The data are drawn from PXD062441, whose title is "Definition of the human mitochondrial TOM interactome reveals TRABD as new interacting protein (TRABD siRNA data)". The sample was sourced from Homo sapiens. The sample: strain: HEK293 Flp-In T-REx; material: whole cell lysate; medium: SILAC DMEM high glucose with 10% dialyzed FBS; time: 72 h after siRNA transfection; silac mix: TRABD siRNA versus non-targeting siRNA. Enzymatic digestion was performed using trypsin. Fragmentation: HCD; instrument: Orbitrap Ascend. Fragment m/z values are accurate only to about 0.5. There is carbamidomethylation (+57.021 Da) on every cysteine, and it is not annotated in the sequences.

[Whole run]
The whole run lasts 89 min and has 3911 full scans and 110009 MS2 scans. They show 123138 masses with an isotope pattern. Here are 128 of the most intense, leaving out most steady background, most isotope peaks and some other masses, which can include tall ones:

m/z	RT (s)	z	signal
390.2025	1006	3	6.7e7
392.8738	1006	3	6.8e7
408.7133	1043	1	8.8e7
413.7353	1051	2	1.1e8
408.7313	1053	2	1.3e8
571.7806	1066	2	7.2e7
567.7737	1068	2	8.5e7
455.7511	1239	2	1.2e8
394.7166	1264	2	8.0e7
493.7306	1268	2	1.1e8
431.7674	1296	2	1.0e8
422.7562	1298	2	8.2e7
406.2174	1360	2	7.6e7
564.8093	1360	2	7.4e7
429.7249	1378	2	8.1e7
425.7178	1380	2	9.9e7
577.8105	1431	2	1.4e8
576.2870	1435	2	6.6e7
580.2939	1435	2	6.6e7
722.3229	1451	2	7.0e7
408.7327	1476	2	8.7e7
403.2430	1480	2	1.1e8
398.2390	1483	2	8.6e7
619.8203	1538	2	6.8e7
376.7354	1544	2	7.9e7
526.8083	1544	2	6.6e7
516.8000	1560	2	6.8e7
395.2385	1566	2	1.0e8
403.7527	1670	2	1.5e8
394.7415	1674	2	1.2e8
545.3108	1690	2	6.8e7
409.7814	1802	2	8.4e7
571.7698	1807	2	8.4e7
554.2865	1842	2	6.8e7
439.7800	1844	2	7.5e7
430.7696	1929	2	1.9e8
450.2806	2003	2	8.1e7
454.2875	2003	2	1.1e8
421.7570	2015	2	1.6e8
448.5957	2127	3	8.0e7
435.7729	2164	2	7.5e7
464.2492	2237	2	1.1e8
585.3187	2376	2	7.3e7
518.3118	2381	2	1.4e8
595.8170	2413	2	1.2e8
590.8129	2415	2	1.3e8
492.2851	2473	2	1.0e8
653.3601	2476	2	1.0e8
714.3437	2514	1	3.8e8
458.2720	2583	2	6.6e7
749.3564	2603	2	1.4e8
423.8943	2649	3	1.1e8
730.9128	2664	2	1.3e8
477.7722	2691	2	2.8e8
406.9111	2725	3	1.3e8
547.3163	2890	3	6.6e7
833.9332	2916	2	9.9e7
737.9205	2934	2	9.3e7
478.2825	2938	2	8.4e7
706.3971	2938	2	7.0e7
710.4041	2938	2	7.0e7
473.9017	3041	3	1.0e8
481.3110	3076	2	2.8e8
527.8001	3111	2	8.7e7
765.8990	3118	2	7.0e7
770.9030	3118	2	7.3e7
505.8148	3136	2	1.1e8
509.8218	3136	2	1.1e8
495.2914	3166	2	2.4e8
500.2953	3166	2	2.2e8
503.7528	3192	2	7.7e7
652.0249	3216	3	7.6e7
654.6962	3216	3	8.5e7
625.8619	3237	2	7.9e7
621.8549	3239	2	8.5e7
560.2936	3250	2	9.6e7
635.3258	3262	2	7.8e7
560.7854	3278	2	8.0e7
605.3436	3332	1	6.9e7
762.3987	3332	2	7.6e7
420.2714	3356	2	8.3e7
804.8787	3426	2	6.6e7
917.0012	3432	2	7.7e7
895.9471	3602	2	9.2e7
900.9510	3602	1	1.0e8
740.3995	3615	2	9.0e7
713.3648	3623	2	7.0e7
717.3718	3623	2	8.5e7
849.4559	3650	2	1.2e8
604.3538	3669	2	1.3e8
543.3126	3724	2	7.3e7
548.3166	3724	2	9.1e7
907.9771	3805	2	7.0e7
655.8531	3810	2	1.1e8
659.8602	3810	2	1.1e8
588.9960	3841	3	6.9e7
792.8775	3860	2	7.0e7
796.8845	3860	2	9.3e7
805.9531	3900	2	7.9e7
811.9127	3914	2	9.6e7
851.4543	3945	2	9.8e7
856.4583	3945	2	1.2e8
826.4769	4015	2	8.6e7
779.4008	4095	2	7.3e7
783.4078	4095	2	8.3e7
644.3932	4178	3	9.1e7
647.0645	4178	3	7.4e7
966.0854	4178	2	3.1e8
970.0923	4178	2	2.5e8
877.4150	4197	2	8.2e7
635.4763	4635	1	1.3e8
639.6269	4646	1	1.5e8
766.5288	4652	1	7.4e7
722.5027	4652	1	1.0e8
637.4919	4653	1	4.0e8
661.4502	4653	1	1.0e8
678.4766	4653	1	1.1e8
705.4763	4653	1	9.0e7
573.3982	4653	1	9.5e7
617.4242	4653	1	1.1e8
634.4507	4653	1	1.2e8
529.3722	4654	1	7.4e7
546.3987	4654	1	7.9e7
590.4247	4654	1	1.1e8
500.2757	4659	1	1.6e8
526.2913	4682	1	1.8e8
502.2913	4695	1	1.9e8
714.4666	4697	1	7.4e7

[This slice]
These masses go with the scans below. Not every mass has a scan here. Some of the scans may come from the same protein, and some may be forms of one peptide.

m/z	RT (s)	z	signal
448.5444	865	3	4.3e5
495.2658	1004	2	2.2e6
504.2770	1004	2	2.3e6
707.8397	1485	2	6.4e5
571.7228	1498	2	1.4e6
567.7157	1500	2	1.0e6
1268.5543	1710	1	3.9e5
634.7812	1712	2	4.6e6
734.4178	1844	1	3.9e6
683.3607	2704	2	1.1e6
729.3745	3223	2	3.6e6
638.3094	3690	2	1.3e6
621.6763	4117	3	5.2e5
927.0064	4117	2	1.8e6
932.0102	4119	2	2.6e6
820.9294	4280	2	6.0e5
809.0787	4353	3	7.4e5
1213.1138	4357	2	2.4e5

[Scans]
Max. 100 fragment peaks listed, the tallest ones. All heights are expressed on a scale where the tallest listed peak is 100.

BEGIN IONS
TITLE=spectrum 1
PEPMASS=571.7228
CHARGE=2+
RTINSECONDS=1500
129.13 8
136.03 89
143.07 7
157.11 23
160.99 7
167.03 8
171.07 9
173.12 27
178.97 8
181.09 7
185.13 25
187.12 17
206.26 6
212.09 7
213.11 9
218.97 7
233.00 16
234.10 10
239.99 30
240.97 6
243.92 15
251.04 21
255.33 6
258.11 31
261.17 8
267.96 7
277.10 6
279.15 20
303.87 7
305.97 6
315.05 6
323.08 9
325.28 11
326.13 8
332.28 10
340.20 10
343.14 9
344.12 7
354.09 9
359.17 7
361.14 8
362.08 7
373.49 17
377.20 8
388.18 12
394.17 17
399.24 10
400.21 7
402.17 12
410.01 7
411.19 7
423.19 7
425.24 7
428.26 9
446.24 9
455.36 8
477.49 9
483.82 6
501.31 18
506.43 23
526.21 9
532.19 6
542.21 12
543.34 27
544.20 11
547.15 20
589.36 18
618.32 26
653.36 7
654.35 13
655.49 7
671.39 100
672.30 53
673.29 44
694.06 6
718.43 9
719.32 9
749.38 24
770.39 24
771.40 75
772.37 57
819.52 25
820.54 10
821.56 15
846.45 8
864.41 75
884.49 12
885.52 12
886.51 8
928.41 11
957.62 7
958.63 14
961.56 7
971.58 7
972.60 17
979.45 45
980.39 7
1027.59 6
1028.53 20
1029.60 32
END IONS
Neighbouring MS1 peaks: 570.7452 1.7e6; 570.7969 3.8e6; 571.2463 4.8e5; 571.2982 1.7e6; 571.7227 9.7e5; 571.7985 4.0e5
Fragment matches:
mz,ion
261.17,b(2)-H2O
279.15,b(2)
394.17,b(3)
428.26,y(3)-H2O
446.24,y(3)
547.15,y(4)
618.32,y(5)
749.38,y(6)
864.41,y(7)
979.45,y(8)
980.39,y(8) iso1
Assignment: YDDMATCMK[+8.0142]
How sure: 0.99
Protein: 14-3-3 protein theta (YWHAQ, P27348)

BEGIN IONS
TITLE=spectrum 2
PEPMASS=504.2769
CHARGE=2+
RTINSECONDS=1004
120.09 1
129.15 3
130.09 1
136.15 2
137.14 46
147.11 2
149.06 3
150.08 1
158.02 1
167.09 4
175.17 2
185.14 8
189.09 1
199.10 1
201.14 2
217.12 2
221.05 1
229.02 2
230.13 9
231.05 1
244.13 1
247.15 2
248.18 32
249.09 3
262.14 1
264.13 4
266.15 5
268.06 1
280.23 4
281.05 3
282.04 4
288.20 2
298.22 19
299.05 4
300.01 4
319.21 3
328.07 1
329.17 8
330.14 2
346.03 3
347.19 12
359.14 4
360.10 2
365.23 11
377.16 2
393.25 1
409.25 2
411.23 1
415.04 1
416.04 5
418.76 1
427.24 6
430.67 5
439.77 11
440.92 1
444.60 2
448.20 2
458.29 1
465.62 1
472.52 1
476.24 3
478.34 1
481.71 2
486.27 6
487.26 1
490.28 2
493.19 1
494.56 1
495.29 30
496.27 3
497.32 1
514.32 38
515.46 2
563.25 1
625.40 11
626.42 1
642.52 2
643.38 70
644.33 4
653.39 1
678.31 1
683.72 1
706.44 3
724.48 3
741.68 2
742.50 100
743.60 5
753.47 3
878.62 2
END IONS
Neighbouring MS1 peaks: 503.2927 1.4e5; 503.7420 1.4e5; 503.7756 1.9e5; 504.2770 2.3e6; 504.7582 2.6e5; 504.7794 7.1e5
Fragment matches:
mz,ion
167.09,y(1)-H2O
185.14,y(1)
248.18,b(2)-H2O
266.15,b(2)
280.23,y(2)-H2O
298.22,y(2)
347.19,b(3)-H2O
365.23,b(3)
427.24,y(3)
439.77,y(7)++
476.24,b(4)-H2O
495.29,p-H2O++
514.32,y(4)
515.46,y(4) iso1
625.40,y(5)-H2O
626.42,y(5)-H2O iso1
643.38,y(5)
644.33,y(5) iso1
724.48,y(6)-H2O
742.50,y(6)
743.60,y(6) iso1
Assignment: EK[+8.0142]VESELR[+10.0083]
How sure: 0.99
Protein: 14-3-3 protein theta (YWHAQ, P27348)

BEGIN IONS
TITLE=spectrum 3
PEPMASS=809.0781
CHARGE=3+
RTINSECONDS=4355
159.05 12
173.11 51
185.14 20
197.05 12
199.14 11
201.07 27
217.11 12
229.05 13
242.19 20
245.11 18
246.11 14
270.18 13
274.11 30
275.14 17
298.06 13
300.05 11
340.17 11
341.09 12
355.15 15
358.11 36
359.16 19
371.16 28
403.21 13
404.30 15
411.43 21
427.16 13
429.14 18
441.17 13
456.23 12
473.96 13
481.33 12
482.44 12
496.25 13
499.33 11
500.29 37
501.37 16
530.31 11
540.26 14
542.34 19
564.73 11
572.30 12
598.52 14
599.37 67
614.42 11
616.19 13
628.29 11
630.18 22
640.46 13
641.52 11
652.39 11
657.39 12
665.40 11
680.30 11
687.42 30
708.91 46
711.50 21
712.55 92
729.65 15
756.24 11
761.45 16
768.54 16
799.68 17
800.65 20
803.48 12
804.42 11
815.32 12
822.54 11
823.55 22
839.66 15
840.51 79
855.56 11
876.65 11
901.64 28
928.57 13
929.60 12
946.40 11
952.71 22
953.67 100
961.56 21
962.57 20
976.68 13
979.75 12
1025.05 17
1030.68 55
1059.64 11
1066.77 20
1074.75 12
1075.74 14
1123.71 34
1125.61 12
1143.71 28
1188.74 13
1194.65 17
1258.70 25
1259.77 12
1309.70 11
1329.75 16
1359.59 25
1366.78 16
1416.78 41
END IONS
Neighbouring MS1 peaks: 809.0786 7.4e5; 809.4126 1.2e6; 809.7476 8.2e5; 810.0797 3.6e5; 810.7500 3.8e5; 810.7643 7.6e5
Fragment matches:
mz,ion
185.14,y(1)
340.17,b(3)-H2O
358.11,b(3)
371.16,y(3)
500.29,y(4)
501.37,y(4) iso1
530.31,a(5) or b(9)++
540.26,b(5)-H2O
599.37,y(5)
680.30,b(13)++
712.55,y(6)
822.54,y(7)-H2O
840.51,y(7)
946.40,b(8)
953.67,y(8)
1066.77,y(9)
1123.71,y(10)
1194.65,y(11)
1309.70,y(12)
1359.59,b(13)
1366.78,y(13)
Assignment: ELDLSNNCLGDAGILQLVESVR[+10.0083]
How sure: 0.99
Protein: Ribonuclease inhibitor (RNH1, P13489)

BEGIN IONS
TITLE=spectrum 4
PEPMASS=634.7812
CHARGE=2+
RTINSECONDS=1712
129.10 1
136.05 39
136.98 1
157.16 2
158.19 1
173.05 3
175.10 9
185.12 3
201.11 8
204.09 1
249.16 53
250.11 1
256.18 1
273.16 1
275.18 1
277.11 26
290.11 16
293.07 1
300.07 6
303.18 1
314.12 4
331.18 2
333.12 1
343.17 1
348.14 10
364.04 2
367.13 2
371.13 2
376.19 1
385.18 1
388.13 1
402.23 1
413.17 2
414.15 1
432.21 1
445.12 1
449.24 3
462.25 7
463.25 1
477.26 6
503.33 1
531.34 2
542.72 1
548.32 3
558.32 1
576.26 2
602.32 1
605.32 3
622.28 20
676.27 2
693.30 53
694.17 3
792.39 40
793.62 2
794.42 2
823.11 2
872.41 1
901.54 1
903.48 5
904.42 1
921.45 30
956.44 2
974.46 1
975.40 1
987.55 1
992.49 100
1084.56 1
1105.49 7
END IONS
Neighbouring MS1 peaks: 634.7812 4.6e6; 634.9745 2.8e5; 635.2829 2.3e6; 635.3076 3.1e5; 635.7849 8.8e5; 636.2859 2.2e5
Fragment matches:
mz,ion
175.10,y(1)
249.16,a(2)
277.11,b(2)
290.11,y(2)
348.14,b(3)
449.24,a(4)
462.25,y(4)
463.25,y(4) iso1
477.26,b(4)
548.32,a(5)
605.32,y(5)-NH3
622.28,y(5)
693.30,y(6)
694.17,y(6) iso1
792.39,y(7)
903.48,y(8)-H2O
921.45,y(8)
992.49,y(9)
1105.49,y(10)
Assignment: YLAEVACGDDR
How sure: 0.99
Protein: 14-3-3 protein theta (YWHAQ, P27348)

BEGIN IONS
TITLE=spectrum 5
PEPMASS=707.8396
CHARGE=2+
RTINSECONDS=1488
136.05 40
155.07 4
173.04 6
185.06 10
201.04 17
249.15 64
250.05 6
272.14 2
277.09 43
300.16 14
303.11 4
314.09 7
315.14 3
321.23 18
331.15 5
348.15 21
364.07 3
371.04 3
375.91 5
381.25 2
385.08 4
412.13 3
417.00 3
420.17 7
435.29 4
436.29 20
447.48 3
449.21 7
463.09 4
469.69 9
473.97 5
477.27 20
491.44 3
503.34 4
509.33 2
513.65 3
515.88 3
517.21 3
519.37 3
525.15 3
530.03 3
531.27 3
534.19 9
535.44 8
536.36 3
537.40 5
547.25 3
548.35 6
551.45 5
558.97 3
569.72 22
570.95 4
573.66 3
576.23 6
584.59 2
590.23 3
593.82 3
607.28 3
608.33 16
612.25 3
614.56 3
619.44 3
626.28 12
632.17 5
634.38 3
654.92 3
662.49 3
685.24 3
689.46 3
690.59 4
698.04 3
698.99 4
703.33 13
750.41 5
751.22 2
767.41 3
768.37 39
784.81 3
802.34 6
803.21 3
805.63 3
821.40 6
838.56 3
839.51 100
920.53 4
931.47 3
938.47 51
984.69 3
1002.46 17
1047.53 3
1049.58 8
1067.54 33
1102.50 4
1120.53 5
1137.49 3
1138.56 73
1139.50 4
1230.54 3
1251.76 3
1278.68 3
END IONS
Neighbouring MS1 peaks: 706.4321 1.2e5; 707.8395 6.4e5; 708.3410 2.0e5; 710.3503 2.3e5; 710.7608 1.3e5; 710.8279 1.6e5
Compared with scan 4, the neutral mass is about 146.12 Da heavier. The peaks in common include scan 4's b(2), b(3) and b(4). Shifted by that mass: that scan's y(1) to 321.23 (y(2) here), y(2) to 436.29 (y(3) here), y(4) to 608.33 (y(5) here), y(5) to 768.37 (y(6) here), y(6) to 839.51 (y(7) here).
Fragment matches:
mz,ion
155.07,y(1)
249.15,a(2)
277.09,b(2)
321.23,y(2)
348.15,b(3)
436.29,y(3)
449.21,a(4)
469.69,y(8)++
477.27,b(4)
534.19,y(9)++ or y(4)-NH3
548.35,a(5)
551.45,y(4)
569.72,y(10)++
576.23,b(5)
608.33,y(5)
626.28,y(11)++
750.41,y(6)-H2O
751.22,y(6)-H2O iso1
768.37,y(6)
821.40,y(7)-H2O
839.51,y(7)
920.53,y(8)-H2O
938.47,y(8)
1049.58,y(9)-H2O
1067.54,y(9)
1120.53,y(10)-H2O
1138.56,y(10)
1139.50,y(10) iso1
Assignment: YLAEVACGDDR[+10.0083]K[+8.0142]
How sure: 0.99
Protein: 14-3-3 protein theta (YWHAQ, P27348)

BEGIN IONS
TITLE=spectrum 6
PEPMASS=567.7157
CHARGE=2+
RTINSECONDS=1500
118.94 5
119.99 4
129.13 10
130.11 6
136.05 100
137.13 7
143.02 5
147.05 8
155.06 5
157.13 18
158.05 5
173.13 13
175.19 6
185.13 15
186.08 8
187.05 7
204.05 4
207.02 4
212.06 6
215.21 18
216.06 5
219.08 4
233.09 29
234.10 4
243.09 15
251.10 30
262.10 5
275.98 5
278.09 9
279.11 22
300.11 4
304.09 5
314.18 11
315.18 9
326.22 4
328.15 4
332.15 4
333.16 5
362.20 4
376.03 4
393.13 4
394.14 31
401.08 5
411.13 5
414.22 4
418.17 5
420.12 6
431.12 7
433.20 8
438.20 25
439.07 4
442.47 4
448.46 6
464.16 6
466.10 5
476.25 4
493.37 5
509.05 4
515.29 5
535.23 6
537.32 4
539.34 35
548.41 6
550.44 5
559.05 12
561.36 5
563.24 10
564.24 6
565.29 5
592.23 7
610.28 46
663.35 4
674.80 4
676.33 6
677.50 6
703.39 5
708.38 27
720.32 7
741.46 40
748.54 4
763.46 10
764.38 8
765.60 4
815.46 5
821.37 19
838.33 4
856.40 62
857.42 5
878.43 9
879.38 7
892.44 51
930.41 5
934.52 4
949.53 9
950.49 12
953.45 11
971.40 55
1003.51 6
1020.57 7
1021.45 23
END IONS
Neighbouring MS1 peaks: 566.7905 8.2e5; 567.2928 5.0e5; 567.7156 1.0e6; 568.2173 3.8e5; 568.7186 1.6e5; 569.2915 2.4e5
Relative to scan 1, the neutral mass is about 8.01 Da lighter. Recurring here: that scan's b(2) and b(3). Moved by the same mass: scan 1's y(3) to 438.20, y(4) to 539.34, y(5) to 610.28, y(6) to 741.46, y(7) to 856.40.
Fragment matches:
mz,ion
129.13,y(1)-H2O
147.05,y(1)
251.10,a(2)
278.09,y(2)
279.11,b(2)
394.14,b(3)
438.20,y(3)
439.07,y(3) iso1
539.34,y(4)
559.05,p-H2O++
610.28,y(5)
741.46,y(6)
838.33,y(7)-H2O
856.40,y(7)
953.45,y(8)-H2O
971.40,y(8)
Assignment: YDDMATCMK
How sure: 0.99
Protein: 14-3-3 protein theta (YWHAQ, P27348)

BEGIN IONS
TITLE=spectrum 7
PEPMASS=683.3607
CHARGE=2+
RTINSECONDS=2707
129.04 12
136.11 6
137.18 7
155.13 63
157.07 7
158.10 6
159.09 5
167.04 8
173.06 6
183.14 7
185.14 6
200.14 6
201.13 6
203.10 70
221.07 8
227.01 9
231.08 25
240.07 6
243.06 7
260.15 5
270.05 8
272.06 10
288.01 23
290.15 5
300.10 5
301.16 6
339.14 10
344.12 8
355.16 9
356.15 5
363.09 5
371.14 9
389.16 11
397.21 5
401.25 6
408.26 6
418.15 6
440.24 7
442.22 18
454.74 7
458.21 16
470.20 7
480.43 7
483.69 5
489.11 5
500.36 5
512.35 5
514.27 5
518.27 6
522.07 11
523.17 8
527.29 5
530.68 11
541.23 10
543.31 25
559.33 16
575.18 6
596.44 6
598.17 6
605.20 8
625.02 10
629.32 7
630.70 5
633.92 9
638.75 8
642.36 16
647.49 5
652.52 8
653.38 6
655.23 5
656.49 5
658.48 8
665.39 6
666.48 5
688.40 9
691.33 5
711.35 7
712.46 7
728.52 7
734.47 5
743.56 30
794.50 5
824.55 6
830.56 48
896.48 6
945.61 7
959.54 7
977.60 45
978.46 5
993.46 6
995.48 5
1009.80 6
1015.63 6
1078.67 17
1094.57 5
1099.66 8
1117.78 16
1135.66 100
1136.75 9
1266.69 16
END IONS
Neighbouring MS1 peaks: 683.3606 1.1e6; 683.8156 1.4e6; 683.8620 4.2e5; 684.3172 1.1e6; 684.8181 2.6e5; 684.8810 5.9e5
Fragment matches:
mz,ion
137.18,y(1)-H2O
155.13,y(1)
203.10,a(2)
231.08,b(2)
260.15,a(3)
270.05,b(3)-H2O
288.01,b(3)
355.16,y(3)
371.14,b(4)-H2O
389.16,b(4)
442.22,y(4)
518.27,b(5)-H2O
543.31,y(5)
559.33,y(11)-H2O++
605.20,b(6)-H2O
625.02,y(12)-H2O++
633.92,y(12)++
642.36,y(6)
743.56,y(7)
830.56,y(8)
959.54,y(9)-H2O
977.60,y(9)
978.46,y(9) iso1
993.46,b(10)-H2O
1078.67,y(10)
1094.57,b(11)-H2O
1135.66,y(11)
1136.75,y(11) iso1
1266.69,y(12)
Assignment: VMGTFSTVTSTVK[+8.0142]
How sure: 0.99
Protein: Signal recognition particle receptor subunit alpha (SRPRA, P08240)

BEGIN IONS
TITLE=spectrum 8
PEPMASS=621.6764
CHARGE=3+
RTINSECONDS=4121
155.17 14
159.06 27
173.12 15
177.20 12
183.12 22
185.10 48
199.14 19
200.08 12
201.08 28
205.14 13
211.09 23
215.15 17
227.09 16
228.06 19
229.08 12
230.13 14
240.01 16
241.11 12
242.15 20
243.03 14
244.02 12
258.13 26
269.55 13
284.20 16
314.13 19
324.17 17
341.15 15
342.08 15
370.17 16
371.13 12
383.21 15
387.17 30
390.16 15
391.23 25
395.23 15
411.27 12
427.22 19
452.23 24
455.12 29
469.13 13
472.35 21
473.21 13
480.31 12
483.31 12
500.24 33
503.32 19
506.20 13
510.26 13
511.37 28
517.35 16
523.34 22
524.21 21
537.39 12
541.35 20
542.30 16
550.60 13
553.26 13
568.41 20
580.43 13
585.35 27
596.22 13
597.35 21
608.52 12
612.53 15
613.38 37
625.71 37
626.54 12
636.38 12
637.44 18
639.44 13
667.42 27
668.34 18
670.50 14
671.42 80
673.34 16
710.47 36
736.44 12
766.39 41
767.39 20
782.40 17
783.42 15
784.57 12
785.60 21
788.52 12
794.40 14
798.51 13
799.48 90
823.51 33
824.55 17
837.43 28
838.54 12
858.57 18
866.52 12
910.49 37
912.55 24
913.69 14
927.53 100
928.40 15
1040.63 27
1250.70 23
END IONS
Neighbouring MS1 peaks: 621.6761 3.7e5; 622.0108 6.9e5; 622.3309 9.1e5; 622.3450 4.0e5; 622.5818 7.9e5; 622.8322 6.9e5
Fragment matches:
mz,ion
185.10,y(1)
230.13,a(2)
258.13,b(2)
284.20,y(2)
383.21,y(3)
387.17,b(3)
500.24,b(4)
511.37,y(4)
585.35,a(5)
613.38,b(5)
625.71,y(10)++
671.42,y(5)
710.47,b(6)
782.40,y(6)-NH3
799.48,y(6)
823.51,b(7)
824.55,b(7) iso1
910.49,y(7)-NH3
927.53,y(7)
928.40,y(7) iso1
1040.63,y(8)
1250.70,y(10)
Assignment: WAELLPLLQQCQVVR[+10.0083]
How sure: 0.99
Protein: Ribonuclease inhibitor (RNH1, P13489)

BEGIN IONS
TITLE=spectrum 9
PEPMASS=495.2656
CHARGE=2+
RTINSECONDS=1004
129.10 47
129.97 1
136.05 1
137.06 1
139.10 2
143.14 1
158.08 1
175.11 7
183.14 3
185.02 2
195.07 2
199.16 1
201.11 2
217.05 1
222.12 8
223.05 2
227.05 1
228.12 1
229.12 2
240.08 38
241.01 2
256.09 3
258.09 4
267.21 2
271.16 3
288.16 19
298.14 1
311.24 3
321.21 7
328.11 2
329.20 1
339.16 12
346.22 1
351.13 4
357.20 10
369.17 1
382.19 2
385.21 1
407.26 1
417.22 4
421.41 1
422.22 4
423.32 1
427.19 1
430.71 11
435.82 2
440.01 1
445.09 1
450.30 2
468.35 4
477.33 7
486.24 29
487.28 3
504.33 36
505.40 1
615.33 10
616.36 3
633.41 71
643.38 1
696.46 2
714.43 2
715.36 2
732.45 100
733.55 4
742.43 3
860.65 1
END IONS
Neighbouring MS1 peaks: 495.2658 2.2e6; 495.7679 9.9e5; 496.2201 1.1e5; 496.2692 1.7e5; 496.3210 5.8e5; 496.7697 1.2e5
Fragment matches:
mz,ion
175.11,y(1)
240.08,b(2)-H2O
258.09,b(2)
271.16,y(2)-NH3
288.16,y(2)
339.16,b(3)-H2O
357.20,b(3)
417.22,y(3)
430.71,y(7)++
468.35,b(4)-H2O
504.33,y(4)
505.40,y(4) iso1
615.33,y(5)-H2O
633.41,y(5)
714.43,y(6)-H2O
732.45,y(6)
733.55,y(6) iso1
Assignment: EKVESELR
How sure: 0.99
Protein: 14-3-3 protein theta (YWHAQ, P27348)

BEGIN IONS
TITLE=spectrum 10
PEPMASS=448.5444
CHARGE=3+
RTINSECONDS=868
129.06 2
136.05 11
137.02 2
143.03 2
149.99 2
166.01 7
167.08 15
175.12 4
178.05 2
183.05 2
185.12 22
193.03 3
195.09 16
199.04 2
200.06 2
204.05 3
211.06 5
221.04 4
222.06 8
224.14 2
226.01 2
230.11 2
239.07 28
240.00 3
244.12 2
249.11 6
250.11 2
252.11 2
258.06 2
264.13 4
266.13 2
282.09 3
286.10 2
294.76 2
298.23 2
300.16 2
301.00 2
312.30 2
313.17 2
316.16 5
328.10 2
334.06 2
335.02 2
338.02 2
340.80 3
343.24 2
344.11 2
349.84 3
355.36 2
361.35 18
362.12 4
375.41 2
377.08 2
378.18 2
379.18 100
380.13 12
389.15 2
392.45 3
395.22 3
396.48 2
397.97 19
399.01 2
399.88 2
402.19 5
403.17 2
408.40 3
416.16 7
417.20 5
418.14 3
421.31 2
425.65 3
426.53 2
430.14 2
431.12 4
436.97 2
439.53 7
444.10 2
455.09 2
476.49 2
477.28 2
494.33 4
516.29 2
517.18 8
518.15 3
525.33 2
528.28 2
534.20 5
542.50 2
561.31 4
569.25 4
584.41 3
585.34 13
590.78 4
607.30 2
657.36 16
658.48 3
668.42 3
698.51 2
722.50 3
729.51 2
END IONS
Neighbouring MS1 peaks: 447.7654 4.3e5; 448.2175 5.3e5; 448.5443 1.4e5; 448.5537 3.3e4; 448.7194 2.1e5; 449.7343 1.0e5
Fragment matches:
mz,ion
136.05,imm(Y)
167.08,y(1)-H2O
185.12,y(1)
239.07,y(2)-NH3
528.28,y(5)
585.34,y(6)
722.50,y(7)
Assignment: YIDTEHGGSQAR[+10.0083]
How sure: 0.99
Protein: Protein transport protein Sec23A (SEC23A, Q15436)

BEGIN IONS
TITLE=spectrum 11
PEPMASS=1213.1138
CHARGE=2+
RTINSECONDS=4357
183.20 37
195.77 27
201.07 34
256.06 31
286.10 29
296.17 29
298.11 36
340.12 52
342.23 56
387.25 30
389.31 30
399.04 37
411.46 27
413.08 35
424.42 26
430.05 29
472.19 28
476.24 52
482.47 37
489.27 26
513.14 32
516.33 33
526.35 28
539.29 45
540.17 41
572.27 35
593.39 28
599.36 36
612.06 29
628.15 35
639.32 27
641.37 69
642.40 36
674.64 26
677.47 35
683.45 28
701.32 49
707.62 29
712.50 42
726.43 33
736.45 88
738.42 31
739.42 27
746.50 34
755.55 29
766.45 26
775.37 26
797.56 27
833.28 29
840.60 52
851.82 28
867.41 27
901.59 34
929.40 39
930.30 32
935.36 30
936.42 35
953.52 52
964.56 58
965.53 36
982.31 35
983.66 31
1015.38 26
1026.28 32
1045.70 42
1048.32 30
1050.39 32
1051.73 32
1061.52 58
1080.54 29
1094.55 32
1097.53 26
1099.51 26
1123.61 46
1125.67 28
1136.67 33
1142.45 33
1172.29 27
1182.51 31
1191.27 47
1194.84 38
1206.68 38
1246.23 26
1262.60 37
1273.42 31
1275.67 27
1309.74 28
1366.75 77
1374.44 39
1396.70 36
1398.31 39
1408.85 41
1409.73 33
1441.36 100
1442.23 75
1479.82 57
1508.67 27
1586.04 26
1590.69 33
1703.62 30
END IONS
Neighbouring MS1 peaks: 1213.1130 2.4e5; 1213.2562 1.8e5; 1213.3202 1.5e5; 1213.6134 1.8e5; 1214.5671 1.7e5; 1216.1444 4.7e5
The same neutral mass as scan 3, at another charge and at about the same time. Shared peaks include scan 3's y(5), y(6), y(7), y(8), y(10), y(11), y(12) and y(13).
Fragment matches:
mz,ion
340.12,b(3)-H2O
599.36,y(5)
712.50,y(6)
840.60,y(7)
929.40,b(8)-NH3
953.52,y(8)
1099.51,b(10)-NH3
1123.61,y(10)
1194.84,y(11)
1309.74,y(12)
1366.75,y(13)
1479.82,y(14)
Assignment: ELDLSNNCLGDAGILQLVESVR[+10.0083]
How sure: 0.90
Protein: Ribonuclease inhibitor (RNH1, P13489)

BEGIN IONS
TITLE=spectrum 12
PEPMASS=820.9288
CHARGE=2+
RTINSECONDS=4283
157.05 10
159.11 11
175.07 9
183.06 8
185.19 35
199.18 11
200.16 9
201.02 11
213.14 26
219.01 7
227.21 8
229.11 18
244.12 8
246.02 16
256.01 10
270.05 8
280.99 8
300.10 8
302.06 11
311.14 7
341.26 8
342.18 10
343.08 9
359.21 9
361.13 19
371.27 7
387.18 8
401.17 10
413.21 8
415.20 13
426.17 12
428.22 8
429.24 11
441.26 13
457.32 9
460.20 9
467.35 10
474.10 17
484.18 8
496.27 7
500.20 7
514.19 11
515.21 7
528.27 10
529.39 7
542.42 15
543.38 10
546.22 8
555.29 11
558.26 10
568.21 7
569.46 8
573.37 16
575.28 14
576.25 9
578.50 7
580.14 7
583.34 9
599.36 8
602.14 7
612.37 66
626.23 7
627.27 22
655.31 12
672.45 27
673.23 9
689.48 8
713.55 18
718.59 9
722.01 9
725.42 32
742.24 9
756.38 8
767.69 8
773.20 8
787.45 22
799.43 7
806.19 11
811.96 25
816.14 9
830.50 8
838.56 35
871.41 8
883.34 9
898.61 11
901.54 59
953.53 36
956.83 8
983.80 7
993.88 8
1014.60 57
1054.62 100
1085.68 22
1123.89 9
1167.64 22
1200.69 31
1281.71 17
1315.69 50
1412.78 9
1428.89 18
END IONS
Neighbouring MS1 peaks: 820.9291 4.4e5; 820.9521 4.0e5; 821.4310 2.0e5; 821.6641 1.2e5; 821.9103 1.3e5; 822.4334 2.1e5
Fragment matches:
mz,ion
185.19,y(1)
229.11,b(2)
342.18,b(3)-H2O
426.17,y(3)
474.10,b(4)
555.29,y(4)
612.37,y(5)
725.42,y(6)
811.96,p-H2O++
838.56,y(7)
953.53,y(8)
1054.62,y(9)
1167.64,y(10)
1281.71,y(11)
1412.78,y(12)
Assignment: IDMNLTDLLGELQR[+10.0083]
How sure: 0.99
Protein: Protein transport protein Sec23A (SEC23A, Q15436) (or a close relative)

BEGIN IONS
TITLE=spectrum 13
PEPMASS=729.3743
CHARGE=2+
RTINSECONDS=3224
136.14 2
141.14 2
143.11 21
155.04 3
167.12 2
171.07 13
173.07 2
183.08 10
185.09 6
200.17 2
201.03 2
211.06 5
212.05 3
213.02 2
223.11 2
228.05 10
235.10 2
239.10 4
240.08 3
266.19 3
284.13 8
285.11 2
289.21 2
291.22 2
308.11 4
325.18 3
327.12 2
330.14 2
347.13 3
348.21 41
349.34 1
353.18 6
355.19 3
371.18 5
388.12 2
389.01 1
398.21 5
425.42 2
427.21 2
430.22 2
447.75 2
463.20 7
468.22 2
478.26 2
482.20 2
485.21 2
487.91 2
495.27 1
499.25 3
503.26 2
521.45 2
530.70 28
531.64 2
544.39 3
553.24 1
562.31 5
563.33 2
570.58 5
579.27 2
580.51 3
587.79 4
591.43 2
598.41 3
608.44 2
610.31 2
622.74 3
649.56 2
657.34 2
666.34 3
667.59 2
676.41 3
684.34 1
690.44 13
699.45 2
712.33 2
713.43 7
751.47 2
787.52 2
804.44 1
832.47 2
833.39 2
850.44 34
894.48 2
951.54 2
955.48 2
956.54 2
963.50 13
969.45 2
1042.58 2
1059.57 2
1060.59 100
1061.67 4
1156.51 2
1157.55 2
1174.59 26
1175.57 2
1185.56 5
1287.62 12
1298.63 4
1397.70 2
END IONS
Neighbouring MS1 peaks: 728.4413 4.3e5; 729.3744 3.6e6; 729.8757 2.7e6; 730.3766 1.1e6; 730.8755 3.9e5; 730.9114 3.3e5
Fragment matches:
mz,ion
143.11,a(2)
171.07,b(2)
185.09,y(1)
266.19,b(3)-H2O
284.13,b(3)
348.21,y(2)
398.21,b(4)
463.20,y(3)
478.26,b(5)-NH3
530.70,y(8)++
544.39,y(4)-H2O
562.31,y(4)
563.33,y(4) iso1
587.79,y(9)++
608.44,b(6)
690.44,y(5)
832.47,y(6)-H2O
850.44,y(6)
963.50,y(7)
1042.58,y(8)-H2O
1060.59,y(8)
1061.67,y(8) iso1
1157.55,y(9)-NH3
1174.59,y(9)
1175.57,y(9) iso1
1287.62,y(10)
Assignment: AVLNPLCQVDYR[+10.0083]
How sure: 0.99
Protein: Protein transport protein Sec23A (SEC23A, Q15436) (or a close relative)

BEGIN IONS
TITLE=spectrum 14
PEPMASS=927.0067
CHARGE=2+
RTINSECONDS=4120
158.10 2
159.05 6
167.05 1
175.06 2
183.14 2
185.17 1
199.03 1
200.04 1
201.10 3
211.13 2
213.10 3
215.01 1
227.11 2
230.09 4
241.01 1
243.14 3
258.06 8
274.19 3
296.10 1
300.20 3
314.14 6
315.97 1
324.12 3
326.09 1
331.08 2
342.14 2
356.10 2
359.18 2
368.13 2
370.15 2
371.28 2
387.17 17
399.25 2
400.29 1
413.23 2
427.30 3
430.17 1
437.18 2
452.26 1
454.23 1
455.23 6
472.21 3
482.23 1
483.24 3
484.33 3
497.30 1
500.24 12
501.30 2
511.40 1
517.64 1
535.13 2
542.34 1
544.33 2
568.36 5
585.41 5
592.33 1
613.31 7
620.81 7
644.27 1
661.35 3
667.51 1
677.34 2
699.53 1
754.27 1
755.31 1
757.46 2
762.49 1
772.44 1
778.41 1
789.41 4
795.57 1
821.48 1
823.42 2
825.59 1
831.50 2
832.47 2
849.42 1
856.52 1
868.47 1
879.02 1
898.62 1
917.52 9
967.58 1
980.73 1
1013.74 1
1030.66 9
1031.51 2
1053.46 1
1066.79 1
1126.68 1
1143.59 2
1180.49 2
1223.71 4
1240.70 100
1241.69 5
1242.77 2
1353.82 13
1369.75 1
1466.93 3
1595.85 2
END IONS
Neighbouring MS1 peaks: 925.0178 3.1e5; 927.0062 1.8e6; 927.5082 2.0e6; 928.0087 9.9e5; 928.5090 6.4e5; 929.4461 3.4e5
Against scan 8, the neutral mass is about 10.01 Da lighter. Recurring here: scan 8's b(2), b(3), b(4) and b(5). Shifted by that mass: that scan's y(1) to 175.06, y(2) to 274.19, y(5) to 661.35, y(6) to 789.41, y(7) to 917.52.
Fragment matches:
mz,ion
158.10,y(1)-NH3
175.06,y(1)
230.09,a(2)
258.06,b(2)
274.19,y(2)
370.15,b(3)-NH3
387.17,b(3)
472.21,a(4)
484.33,y(4)-NH3
500.24,b(4)
585.41,a(5)
613.31,b(5)
620.81,y(10)++
661.35,y(5)
789.41,y(6)
917.52,y(7)
1030.66,y(8)
1031.51,y(8) iso1
1143.59,y(9)
1223.71,y(10)-NH3
1240.70,y(10)
1241.69,y(10) iso1
1353.82,y(11)
1466.93,y(12)
Assignment: WAELLPLLQQCQVVR
How sure: 0.99
Protein: Ribonuclease inhibitor (RNH1, P13489)

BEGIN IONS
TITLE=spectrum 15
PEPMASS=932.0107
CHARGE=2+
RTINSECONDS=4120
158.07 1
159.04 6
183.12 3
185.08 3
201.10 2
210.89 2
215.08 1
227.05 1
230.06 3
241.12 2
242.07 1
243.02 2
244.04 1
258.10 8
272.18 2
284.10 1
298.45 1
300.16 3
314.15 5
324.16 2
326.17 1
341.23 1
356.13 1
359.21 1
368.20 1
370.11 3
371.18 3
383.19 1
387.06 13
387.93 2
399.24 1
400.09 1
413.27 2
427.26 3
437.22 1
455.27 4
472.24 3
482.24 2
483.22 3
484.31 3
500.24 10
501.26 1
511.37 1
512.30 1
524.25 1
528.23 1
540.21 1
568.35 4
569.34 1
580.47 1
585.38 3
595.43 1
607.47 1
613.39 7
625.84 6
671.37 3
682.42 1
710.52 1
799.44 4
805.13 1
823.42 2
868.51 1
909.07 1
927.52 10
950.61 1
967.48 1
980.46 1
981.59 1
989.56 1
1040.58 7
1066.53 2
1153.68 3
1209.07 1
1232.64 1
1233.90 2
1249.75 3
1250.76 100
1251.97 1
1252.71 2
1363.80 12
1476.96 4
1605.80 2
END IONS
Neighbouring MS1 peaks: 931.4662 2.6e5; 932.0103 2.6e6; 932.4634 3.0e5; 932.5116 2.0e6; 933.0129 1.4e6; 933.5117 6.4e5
The same neutral mass as scan 8, in a different charge state and at about the same time. Shared peaks include scan 8's b(5), y(1), y(5), y(6), y(7), y(8), y(10) and y(10)++.
Fragment matches:
mz,ion
185.08,y(1)
230.06,a(2)
258.10,b(2)
387.06,b(3)
387.93,b(3) iso1
472.24,a(4)
483.22,b(4)-NH3
500.24,b(4)
501.26,b(4) iso1
585.38,a(5)
613.39,b(5)
625.84,y(10)++
671.37,y(5)
799.44,y(6)
927.52,y(7)
1040.58,y(8)
1153.68,y(9)
1250.76,y(10)
1363.80,y(11)
1476.96,y(12)
Assignment: WAELLPLLQQCQVVR[+10.0083]
How sure: 0.99
Protein: Ribonuclease inhibitor (RNH1, P13489)

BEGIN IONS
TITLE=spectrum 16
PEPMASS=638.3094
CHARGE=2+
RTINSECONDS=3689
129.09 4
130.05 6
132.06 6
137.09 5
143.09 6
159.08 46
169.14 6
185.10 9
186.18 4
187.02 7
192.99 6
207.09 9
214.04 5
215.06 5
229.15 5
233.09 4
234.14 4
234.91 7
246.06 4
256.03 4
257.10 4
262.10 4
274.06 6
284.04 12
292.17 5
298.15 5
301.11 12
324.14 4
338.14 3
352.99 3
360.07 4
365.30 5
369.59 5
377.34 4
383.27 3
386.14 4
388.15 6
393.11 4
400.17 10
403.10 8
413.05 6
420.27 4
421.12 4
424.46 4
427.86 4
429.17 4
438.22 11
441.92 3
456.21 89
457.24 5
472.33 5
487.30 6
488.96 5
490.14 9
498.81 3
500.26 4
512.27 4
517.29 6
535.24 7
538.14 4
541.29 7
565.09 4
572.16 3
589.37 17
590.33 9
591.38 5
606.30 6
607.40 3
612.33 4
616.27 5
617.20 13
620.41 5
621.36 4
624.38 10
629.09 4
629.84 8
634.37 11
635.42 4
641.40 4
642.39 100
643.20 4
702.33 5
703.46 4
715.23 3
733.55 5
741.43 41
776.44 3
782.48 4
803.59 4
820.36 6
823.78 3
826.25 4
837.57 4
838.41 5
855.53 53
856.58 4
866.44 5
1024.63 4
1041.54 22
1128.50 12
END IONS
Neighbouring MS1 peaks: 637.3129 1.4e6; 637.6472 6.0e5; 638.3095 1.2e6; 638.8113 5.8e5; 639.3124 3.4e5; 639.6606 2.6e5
Fragment matches:
mz,ion
159.08,imm(W)
185.10,y(1)
207.09,a(2)
393.11,a(3)
403.10,b(3)-H2O
438.22,y(4)-H2O
456.21,y(4)
457.24,y(4) iso1
517.29,b(4)-H2O
535.24,b(4)
616.27,b(5)-H2O
617.20,b(5)-NH3
624.38,y(5)-H2O
634.37,b(5)
635.42,b(5) iso1
642.39,y(5)
643.20,y(5) iso1
741.43,y(6)
820.36,b(6)
838.41,y(7)-NH3
855.53,y(7)
856.58,y(7) iso1
1041.54,y(8)
1128.50,y(9)
Assignment: FSWNVWPSSR[+10.0083]
How sure: 0.99
Protein: Protein transport protein Sec23A (SEC23A, Q15436) (or a close relative)

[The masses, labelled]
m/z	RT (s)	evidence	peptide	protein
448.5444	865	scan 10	YIDTEHGGSQAR[+10.0083]	SEC23A
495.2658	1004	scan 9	EKVESELR	YWHAQ
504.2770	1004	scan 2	EK[+8.0142]VESELR[+10.0083]	YWHAQ
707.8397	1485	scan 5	YLAEVACGDDR[+10.0083]K[+8.0142]	YWHAQ
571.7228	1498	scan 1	YDDMATCMK[+8.0142]	YWHAQ
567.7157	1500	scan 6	YDDMATCMK	YWHAQ
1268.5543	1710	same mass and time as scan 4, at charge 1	YLAEVACGDDR	YWHAQ
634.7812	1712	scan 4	YLAEVACGDDR	YWHAQ
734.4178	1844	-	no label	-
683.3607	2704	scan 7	VMGTFSTVTSTVK[+8.0142]	SRPRA
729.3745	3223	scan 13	AVLNPLCQVDYR[+10.0083]	SEC23A (or a close relative)
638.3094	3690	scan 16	FSWNVWPSSR[+10.0083]	SEC23A (or a close relative)
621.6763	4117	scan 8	WAELLPLLQQCQVVR[+10.0083]	RNH1
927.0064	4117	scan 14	WAELLPLLQQCQVVR	RNH1
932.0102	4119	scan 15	WAELLPLLQQCQVVR[+10.0083]	RNH1
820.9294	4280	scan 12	IDMNLTDLLGELQR[+10.0083]	SEC23A (or a close relative)
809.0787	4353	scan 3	ELDLSNNCLGDAGILQLVESVR[+10.0083]	RNH1
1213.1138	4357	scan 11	ELDLSNNCLGDAGILQLVESVR[+10.0083]	RNH1

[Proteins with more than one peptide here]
- Scans 1, 2, 4, 5, 6 and 9: 4 peptides of 14-3-3 protein theta (YWHAQ, P27348). These scans cover residues 19-27, 84-91 and 128-139 of its 245 residues.
- Scans 3, 8, 11, 14 and 15: 2 peptides of Ribonuclease inhibitor (RNH1, P13489). These scans cover residues 20-34 and 402-423 of its 461 residues.
- Scans 10, 12, 13 and 16: 4 peptides of Protein transport protein Sec23A (SEC23A, Q15436). These scans cover residues 19-28, 68-79, 236-249 and 705-716 of its 765 residues. 3 of the peptides could also come from a close relative.